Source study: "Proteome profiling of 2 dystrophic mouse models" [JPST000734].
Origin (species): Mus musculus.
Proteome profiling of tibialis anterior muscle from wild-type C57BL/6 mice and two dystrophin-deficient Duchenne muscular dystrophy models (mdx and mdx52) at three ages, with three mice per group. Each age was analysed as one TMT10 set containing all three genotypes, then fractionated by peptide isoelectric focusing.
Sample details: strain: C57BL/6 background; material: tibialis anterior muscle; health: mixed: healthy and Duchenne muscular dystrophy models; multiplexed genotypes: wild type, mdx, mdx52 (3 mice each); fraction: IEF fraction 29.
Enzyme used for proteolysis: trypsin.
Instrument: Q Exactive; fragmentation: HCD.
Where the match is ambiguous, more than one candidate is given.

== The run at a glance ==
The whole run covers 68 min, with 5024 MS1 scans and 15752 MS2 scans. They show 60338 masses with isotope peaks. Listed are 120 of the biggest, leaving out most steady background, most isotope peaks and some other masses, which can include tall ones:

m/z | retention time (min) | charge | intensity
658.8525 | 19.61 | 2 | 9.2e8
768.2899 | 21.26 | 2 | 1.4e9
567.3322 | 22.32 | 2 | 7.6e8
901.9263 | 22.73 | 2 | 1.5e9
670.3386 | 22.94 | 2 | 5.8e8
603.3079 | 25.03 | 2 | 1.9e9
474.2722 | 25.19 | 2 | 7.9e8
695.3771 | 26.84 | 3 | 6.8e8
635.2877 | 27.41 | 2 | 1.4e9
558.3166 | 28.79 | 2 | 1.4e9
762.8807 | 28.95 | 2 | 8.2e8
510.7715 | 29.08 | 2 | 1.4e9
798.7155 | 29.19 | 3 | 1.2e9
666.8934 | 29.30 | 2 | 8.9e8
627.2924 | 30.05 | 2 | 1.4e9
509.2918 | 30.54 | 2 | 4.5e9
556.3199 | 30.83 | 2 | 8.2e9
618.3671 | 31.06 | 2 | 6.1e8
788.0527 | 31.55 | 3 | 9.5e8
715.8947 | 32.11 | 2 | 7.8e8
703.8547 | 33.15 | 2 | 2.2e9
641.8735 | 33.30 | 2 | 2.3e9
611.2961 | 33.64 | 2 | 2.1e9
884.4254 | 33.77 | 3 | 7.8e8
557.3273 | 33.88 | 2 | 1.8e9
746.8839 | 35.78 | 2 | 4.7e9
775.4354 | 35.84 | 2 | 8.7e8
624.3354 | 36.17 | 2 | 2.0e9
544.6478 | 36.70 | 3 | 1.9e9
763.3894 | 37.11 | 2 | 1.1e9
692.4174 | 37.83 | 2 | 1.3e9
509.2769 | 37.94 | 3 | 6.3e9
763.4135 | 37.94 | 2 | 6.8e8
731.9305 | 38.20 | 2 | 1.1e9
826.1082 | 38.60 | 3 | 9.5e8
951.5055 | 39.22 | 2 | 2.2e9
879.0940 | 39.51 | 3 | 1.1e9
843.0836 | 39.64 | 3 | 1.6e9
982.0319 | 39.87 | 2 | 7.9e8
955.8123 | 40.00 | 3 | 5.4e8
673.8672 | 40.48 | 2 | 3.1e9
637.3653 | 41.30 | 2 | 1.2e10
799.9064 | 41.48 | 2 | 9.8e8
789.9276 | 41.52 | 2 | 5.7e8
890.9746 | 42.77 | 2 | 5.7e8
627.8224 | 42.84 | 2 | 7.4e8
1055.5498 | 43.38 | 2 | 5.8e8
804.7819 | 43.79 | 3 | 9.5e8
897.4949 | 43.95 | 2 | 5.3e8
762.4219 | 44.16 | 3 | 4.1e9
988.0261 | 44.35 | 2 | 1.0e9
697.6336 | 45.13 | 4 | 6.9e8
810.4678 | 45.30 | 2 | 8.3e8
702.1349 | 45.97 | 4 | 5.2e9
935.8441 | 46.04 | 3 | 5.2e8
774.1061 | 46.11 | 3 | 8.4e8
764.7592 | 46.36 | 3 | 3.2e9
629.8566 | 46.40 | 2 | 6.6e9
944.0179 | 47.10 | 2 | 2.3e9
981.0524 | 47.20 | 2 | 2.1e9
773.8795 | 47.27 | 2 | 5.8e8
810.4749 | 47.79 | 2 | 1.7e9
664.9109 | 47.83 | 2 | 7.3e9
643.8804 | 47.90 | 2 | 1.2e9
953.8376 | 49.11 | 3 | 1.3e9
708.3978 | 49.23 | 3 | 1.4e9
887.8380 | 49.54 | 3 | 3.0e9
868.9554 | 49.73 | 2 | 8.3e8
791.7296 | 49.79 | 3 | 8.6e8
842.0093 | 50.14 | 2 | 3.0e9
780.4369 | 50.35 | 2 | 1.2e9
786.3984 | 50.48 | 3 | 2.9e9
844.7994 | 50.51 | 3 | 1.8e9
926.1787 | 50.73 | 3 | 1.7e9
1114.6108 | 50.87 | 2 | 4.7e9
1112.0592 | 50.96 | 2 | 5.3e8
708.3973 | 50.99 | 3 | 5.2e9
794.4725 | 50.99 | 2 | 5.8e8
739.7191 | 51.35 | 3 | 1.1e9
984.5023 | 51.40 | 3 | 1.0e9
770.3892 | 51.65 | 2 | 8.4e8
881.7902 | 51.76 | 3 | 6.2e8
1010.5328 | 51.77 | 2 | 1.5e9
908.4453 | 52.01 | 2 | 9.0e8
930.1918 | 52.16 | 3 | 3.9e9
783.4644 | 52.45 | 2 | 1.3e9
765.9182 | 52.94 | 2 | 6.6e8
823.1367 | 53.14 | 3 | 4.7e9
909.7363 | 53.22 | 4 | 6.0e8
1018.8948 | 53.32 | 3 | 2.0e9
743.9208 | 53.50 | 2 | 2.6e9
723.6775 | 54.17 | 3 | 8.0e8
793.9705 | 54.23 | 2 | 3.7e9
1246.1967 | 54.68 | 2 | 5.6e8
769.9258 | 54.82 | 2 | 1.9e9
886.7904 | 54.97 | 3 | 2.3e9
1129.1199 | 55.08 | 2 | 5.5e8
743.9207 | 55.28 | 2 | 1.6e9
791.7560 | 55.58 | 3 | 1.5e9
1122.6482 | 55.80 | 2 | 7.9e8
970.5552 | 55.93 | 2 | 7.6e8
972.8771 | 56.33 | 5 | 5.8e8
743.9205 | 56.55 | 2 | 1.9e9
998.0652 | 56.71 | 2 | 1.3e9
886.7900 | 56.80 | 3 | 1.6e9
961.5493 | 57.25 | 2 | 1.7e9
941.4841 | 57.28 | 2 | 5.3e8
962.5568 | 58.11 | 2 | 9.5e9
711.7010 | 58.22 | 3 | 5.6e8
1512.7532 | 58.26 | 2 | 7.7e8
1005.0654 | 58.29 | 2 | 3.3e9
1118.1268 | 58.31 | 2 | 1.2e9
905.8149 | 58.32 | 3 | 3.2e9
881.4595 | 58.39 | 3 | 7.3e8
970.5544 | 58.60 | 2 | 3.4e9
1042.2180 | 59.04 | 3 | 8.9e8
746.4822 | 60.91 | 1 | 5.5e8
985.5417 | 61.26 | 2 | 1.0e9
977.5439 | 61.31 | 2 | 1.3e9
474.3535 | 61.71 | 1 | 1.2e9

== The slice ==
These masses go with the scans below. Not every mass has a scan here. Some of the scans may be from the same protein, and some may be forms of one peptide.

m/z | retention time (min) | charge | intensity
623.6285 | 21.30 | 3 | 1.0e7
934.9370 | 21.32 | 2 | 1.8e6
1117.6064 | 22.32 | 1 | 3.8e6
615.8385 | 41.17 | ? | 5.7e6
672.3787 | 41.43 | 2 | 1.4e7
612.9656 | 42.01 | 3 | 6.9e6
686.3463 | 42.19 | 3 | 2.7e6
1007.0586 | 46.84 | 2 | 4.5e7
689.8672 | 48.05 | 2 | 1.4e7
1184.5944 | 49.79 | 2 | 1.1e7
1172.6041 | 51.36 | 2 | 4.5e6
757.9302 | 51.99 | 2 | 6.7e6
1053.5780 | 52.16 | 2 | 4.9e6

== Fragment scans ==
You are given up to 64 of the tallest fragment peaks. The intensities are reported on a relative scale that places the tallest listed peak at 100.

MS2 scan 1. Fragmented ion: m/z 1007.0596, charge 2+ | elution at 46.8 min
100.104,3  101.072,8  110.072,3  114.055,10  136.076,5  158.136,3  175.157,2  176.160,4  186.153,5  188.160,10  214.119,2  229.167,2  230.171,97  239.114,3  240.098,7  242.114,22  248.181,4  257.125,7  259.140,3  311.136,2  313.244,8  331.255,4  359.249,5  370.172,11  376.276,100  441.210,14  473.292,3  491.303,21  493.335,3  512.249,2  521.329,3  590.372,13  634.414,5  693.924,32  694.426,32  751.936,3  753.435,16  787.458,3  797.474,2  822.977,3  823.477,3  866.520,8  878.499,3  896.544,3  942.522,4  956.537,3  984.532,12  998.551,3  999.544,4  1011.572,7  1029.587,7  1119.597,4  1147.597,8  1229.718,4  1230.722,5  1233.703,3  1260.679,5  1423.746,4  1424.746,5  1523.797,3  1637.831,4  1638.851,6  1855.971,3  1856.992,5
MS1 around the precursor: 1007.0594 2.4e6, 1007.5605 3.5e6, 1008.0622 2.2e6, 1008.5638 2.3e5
Candidates, best first:
1. (+42.01)-AQQAADK(+229.16)YLYVDK(+229.16), 0.99
Identified fragments: Q immonium 101.07 | b1 114.06 | Y immonium 136.08 | a2 214.12 | cleaved tag 230.17 | b2 242.11 | int(QQ) 257.13 | y1-NH3 359.25 | b3 370.17 | y1 376.28 | b4 441.21 | y2-H2O 473.29 | y2 491.30 | int(K(+229.16)Y-CO) 493.34 | b5 512.25 | int(K(+229.16)Y) 521.33 | y3 590.37 | int(K(+229.16)YL) 634.41 | y7²⁺ 693.92 | y7²⁺ 13C 694.43 | y4 753.44 | int(K(+229.16)YLY) 797.47 | y5 866.52 | a7 956.54 | b7 984.53 | p-NH3²⁺ 998.55 | y6-H2O 1011.57 | y6 1029.59 | a8 1119.60 | b8 1147.60 | b9 1260.68 | b10 1423.75 | b10 13C 1424.75 | b12 1637.83

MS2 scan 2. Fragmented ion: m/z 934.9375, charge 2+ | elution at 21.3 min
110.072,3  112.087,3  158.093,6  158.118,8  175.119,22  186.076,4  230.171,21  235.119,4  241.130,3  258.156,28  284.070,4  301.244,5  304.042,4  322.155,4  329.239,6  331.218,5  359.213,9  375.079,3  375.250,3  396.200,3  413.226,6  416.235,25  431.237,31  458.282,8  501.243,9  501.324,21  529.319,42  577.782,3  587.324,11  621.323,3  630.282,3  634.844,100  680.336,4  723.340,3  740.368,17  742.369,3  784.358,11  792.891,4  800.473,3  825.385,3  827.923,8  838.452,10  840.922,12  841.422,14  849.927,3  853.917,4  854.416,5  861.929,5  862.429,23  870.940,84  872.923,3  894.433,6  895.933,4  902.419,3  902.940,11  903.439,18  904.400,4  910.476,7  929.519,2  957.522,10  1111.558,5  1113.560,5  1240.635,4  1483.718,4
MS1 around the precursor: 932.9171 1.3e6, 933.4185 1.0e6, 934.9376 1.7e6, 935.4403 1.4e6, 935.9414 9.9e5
Candidates, best first:
1. (+229.16)-VEEVRDAM(+15.99)ENEM(+15.99)R, 0.90
Identified fragments: R-NH3 immonium 112.09 | y1-NH3 158.09 | y1 175.12 | cleaved tag 230.17 | y2-CH4SO 258.16 | a1 301.24 | y2 322.16 | b1 329.24 | b2 458.28 | y4-CH4SO 501.24 | b3 587.32 | y5-CH4SO 630.28 | p-CH4SO²⁺ 902.94 | p-CH4SO²⁺ 13C 903.44 | b6 957.52 | b9-CH4SO 1240.64 | b11-CH4SO 1483.72

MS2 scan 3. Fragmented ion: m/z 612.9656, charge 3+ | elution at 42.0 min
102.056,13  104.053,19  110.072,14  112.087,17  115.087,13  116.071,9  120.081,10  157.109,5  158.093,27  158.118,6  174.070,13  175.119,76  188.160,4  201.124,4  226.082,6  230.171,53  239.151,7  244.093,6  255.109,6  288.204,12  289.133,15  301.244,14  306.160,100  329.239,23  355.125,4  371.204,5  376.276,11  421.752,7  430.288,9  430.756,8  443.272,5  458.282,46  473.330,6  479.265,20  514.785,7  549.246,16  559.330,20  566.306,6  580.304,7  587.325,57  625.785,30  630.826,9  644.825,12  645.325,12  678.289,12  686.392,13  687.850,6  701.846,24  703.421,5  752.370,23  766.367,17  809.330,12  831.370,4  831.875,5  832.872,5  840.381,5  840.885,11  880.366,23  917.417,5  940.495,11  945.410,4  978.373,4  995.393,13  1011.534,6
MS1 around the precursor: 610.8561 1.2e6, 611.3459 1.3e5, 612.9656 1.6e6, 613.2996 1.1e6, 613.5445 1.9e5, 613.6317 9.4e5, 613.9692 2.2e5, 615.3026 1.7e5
Against scan 2, the neutral mass is about 31.99 Da lighter. Recurring here: scan 2's b1, b2, b3 and y1.
Candidates, best first:
1. (+229.16)-VEEVRDAMENEMR, 0.99
Identified fragments: E immonium 102.06 | M immonium 104.05 | R-NH3 immonium 112.09 | y1-H2O 157.11 | y1-NH3 158.09 | y1 175.12 | int(EN-H2O) 226.08 | cleaved tag 230.17 | int(EN) 244.09 | y2-NH3 289.13 | a1 301.24 | y2 306.16 | b1 329.24 | int(VRD) 371.20 | b5²⁺ 421.75 | a2 430.29 | b2 458.28 | b6²⁺ 479.27 | b7²⁺ 514.79 | y4 549.25 | a3 559.33 | b8²⁺ 580.30 | b3 587.33 | y10²⁺ 625.79 | b9²⁺ 644.83 | b9²⁺ 13C 645.33 | y5 678.29 | b4 686.39 | b10²⁺ 701.85 | b11²⁺ 766.37 | y6 809.33 | y7 880.37 | b6-NH3 940.50 | y8-NH3 978.37 | y8 995.39 | b7-NH3 1011.53

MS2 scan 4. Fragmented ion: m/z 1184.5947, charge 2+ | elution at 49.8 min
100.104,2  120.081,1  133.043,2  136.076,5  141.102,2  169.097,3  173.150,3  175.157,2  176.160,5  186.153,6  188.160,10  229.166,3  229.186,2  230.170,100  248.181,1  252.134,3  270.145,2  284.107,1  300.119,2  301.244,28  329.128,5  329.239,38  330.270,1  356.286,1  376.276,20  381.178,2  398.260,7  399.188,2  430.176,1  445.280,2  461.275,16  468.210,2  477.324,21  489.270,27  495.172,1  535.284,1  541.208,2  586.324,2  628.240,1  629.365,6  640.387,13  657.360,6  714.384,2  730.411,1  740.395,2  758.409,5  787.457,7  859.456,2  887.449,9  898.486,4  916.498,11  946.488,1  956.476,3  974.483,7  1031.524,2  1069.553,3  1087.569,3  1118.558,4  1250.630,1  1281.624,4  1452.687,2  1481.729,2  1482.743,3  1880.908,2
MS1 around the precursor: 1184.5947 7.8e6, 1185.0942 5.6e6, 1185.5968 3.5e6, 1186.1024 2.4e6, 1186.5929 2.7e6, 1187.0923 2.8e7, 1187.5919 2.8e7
Candidates, best first:
1. (+229.16)-VC(+57.02)PATESIYSDEFYTK(+229.16), 0.99
Identified fragments: F immonium 120.08 | C(cam) immonium 133.04 | Y immonium 136.08 | int(PA-CO) 141.10 | int(PA) 169.10 | cleaved tag 230.17 | int(PAT-H2O) 252.13 | int(PAT) 270.15 | a1 301.24 | int(C(+57.02)PA) 329.13 | b1 329.24 | y1 376.28 | int(PATE) 399.19 | int(C(+57.02)PAT) 430.18 | a2 461.28 | y2 477.32 | b2 489.27 | int(YSDE) 495.17 | b3 586.32 | a4 629.37 | y3 640.39 | b4 657.36 | a5 730.41 | b5-H2O 740.40 | b5 758.41 | y4 787.46 | a6 859.46 | b6 887.45 | y5-H2O 898.49 | y5 916.50 | a7 946.49 | b7-H2O 956.48 | b7 974.48 | y6 1031.52 | b8-H2O 1069.55 | b8 1087.57 | y7 1118.56 | b9 1250.63 | y8 1281.62 | b11 1452.69 | y10 1481.73 | y10 13C 1482.74

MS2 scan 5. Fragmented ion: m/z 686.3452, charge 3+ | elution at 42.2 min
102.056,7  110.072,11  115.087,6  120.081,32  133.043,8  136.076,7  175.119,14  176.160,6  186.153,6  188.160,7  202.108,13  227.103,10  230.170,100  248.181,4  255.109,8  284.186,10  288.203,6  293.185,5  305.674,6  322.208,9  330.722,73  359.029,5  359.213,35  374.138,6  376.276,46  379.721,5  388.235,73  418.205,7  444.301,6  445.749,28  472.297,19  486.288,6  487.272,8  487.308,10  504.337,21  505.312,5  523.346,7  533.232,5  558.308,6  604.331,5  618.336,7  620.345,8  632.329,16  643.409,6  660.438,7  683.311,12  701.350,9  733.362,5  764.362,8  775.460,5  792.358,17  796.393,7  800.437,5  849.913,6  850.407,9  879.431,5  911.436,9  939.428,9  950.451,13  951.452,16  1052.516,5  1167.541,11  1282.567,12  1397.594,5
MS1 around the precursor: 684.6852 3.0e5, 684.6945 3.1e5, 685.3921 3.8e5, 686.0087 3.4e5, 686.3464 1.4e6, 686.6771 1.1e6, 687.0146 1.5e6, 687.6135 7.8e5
Candidates, best first:
1. (+229.16)-ELC(+57.02)C(+57.02)FLDDDRQK(+229.16), 0.99
Identified fragments: E immonium 102.06 | F immonium 120.08 | C(cam) immonium 133.04 | cleaved tag 230.17 | y3-NH3²⁺ 322.21 | y3²⁺ 330.72 | b1 359.21 | y1 376.28 | y4-NH3²⁺ 379.72 | y4²⁺ 388.24 | a2 444.30 | y5²⁺ 445.75 | b2 472.30 | y2-NH3 487.31 | y2 504.34 | a3 604.33 | b3 632.33 | y3-NH3 643.41 | y3 660.44 | a4 764.36 | y4 775.46 | b4 792.36 | y11²⁺ 849.91 | y11²⁺ 13C 850.41 | a5 911.44 | b5 939.43 | b6 1052.52 | b7 1167.54 | b8 1282.57 | b9 1397.59

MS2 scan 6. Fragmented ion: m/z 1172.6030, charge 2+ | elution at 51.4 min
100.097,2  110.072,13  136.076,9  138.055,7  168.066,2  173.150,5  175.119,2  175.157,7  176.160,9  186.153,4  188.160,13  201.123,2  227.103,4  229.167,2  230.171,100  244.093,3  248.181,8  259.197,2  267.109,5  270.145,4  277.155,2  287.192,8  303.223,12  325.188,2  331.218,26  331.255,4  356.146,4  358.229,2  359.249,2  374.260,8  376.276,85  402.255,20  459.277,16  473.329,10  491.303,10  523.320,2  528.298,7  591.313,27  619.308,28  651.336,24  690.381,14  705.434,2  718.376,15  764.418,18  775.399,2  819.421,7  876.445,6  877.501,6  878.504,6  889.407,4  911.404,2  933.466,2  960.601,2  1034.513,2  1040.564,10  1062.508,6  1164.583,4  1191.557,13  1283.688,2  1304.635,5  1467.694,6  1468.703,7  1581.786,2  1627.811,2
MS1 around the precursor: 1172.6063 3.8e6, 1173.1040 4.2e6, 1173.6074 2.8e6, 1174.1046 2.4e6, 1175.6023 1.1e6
Candidates, best first:
1. (+229.16)-TAGC(+57.02)VTGGEEIYLLC(+57.02)DK(+229.16), 0.99
Identified fragments: Y immonium 136.08 | int(VT) 201.12 | cleaved tag 230.17 | int(GGE) 244.09 | int(IY) 277.16 | a1 303.22 | b1 331.22 | y1-NH3 359.25 | a2 374.26 | y1 376.28 | b2 402.26 | b3 459.28 | y2 491.30 | a4 591.31 | b4 619.31 | y3 651.34 | a5 690.38 | b5 718.38 | y4 764.42 | b6 819.42 | b7 876.45 | y5 877.50 | y5 13C 878.50 | b8 933.47 | a9 1034.51 | y6 1040.56 | b9 1062.51 | b10 1191.56 | b11 1304.64 | b12 1467.69 | b12 13C 1468.70

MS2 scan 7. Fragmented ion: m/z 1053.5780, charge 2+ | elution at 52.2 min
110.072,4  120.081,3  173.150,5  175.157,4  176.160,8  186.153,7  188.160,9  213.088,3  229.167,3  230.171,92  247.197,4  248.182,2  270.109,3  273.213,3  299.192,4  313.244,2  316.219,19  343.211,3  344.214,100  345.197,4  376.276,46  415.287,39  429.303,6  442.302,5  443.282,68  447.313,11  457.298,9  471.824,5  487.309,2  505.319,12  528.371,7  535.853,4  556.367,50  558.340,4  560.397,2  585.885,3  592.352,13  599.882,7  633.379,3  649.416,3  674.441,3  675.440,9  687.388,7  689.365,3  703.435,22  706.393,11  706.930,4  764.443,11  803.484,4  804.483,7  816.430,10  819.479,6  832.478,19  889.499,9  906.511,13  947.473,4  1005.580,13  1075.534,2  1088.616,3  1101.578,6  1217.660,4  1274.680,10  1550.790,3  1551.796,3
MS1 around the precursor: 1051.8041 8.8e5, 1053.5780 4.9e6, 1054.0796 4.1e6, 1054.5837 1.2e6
Candidates, best first:
1. (+229.16)-NVLFEGPDVSLNSEK(+229.16), 0.99
Identified fragments: F immonium 120.08 | int(PD) 213.09 | cleaved tag 230.17 | int(GPD) 270.11 | a1 316.22 | b1 344.21 | y1 376.28 | a2 415.29 | b2 443.28 | y2-H2O 487.31 | y2 505.32 | a3 528.37 | b3 556.37 | y3 592.35 | a4 675.44 | y4-NH3 689.37 | b4 703.44 | y4 706.39 | a5 804.48 | y5 819.48 | b5 832.48 | b6 889.50 | y6 906.51 | y7 1005.58 | b8 1101.58 | y9 1217.66 | y10 1274.68 | y12 1550.79 | y12 13C 1551.80

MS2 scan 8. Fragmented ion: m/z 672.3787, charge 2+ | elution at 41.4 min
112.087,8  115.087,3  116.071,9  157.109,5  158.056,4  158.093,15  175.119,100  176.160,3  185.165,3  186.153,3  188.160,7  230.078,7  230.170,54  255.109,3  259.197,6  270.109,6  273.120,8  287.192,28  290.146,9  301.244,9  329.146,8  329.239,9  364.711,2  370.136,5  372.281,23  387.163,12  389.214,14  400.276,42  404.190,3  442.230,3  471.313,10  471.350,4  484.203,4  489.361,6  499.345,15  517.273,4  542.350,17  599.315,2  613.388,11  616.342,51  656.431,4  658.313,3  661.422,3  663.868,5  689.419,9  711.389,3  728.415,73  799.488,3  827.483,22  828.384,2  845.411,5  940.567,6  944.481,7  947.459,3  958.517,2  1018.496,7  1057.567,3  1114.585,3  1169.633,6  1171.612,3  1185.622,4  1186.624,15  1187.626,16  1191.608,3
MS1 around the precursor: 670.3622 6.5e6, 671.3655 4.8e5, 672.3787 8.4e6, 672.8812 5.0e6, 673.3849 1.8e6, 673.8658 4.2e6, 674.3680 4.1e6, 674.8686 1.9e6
Candidates, best first:
1. (+229.16)-GIVNDVINDR, 0.99
Identified fragments: R-NH3 immonium 112.09 | y1-H2O 157.11 | y1-NH3 158.09 | y1 175.12 | int(ND) 230.08 | cleaved tag 230.17 | a1 259.20 | y2-NH3 273.12 | b1 287.19 | y2 290.15 | int(VND) 329.15 | a2 372.28 | y3-NH3 387.16 | b2 400.28 | y3 404.19 | int(IVND) 442.23 | a3 471.35 | b3 499.35 | y4 517.27 | y5-NH3 599.32 | b4 613.39 | y5 616.34 | p-NH3²⁺ 663.87 | b5-NH3 711.39 | b5 728.42 | a6 799.49 | b6 827.48 | y7-NH3 828.38 | y7 845.41 | b7 940.57 | y8 944.48 | y9 1057.57 | b9 1169.63

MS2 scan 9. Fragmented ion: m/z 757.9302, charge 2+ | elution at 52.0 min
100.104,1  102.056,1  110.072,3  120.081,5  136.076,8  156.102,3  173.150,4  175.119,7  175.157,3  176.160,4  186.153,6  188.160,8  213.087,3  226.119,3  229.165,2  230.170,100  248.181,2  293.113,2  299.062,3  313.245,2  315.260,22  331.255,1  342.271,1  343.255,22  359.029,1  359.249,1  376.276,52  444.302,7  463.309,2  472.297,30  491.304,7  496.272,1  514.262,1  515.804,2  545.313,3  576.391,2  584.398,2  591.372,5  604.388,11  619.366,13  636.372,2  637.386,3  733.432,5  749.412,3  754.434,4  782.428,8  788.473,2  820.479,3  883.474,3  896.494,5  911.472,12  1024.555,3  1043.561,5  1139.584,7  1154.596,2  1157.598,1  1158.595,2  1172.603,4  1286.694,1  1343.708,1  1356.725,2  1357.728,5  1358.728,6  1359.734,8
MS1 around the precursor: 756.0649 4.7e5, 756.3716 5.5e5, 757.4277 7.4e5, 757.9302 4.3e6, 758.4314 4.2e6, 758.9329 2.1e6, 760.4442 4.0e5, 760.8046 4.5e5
Candidates, best first:
1. (+229.16)-IEFYELDK(+229.16), 0.99
Identified fragments: E immonium 102.06 | F immonium 120.08 | Y immonium 136.08 | cleaved tag 230.17 | int(YE) 293.11 | a1 315.26 | b1 343.26 | y1-NH3 359.25 | y1 376.28 | a2 444.30 | b2 472.30 | y2 491.30 | a3 591.37 | y3 604.39 | b3 619.37 | y4 733.43 | p-NH3²⁺ 749.41 | a4 754.43 | b4 782.43 | a5 883.47 | y5 896.49 | b5 911.47 | b6 1024.56 | y6 1043.56 | b7 1139.58 | y7-H2O 1154.60 | y7 1172.60

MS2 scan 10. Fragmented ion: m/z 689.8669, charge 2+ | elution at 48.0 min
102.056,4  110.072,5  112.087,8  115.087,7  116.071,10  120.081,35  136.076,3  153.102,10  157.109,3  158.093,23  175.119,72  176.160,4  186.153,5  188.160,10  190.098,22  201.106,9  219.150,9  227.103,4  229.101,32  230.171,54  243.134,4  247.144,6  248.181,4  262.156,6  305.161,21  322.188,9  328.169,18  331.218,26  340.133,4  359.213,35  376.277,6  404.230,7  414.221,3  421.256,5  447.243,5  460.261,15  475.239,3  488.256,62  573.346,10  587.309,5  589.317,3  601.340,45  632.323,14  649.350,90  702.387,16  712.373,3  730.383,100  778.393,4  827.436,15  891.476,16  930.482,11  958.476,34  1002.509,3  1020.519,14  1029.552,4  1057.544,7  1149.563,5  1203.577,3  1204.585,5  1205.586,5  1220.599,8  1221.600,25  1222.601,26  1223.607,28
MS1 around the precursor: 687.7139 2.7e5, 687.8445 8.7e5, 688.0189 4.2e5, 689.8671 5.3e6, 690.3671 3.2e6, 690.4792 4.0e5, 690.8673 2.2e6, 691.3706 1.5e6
Candidates, best first:
1. (+229.16)-EELEPMVFR, 0.99
Identified fragments: E immonium 102.06 | R-NH3 immonium 112.09 | F immonium 120.08 | y1-H2O 157.11 | y1-NH3 158.09 | y1 175.12 | int(PM-CO) 201.11 | int(VF-CO) 219.15 | int(EP) 227.10 | int(PM) 229.10 | cleaved tag 230.17 | int(EL) 243.13 | int(VF) 247.14 | y2-NH3 305.16 | y2 322.19 | int(PMV) 328.17 | a1 331.22 | b1 359.21 | y3-NH3 404.23 | y3 421.26 | a2 460.26 | int(PMVF) 475.24 | b2 488.26 | a3 573.35 | b3 601.34 | y5-NH3 632.32 | y5 649.35 | a4 702.39 | b4-H2O 712.37 | b4 730.38 | y6 778.39 | b5 827.44 | y7 891.48 | a6 930.48 | b6 958.48 | y8-H2O 1002.51 | y8 1020.52 | a7 1029.55 | b7 1057.54

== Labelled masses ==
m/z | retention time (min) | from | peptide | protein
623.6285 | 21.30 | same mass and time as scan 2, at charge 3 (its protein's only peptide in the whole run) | (+229.16)-VEEVRDAM(+15.99)ENEM(+15.99)R | Immt (rests on one peptide)
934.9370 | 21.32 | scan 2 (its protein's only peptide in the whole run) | (+229.16)-VEEVRDAM(+15.99)ENEM(+15.99)R | Immt (rests on one peptide)
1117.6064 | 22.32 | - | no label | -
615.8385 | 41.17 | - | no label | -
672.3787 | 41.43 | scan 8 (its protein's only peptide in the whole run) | (+229.16)-GIVNDVINDR | Atp1b4 (rests on one peptide)
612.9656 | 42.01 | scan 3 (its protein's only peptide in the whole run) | (+229.16)-VEEVRDAMENEMR | Immt (rests on one peptide)
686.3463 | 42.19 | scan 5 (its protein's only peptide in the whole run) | (+229.16)-ELC(+57.02)C(+57.02)FLDDDRQK(+229.16) | Ccdc85c (rests on one peptide)
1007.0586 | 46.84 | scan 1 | (+42.01)-AQQAADK(+229.16)YLYVDK(+229.16) | Myh9
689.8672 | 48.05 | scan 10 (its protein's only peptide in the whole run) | (+229.16)-EELEPMVFR | Prep (rests on one peptide)
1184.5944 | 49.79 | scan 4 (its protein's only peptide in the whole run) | (+229.16)-VC(+57.02)PATESIYSDEFYTK(+229.16) | Uba6 (rests on one peptide)
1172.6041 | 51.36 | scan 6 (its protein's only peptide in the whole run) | (+229.16)-TAGC(+57.02)VTGGEEIYLLC(+57.02)DK(+229.16) | Nfkb1 (rests on one peptide)
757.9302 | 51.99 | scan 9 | (+229.16)-IEFYELDK(+229.16) | Pmm2
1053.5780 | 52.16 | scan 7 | (+229.16)-NVLFEGPDVSLNSEK(+229.16) | Tacc2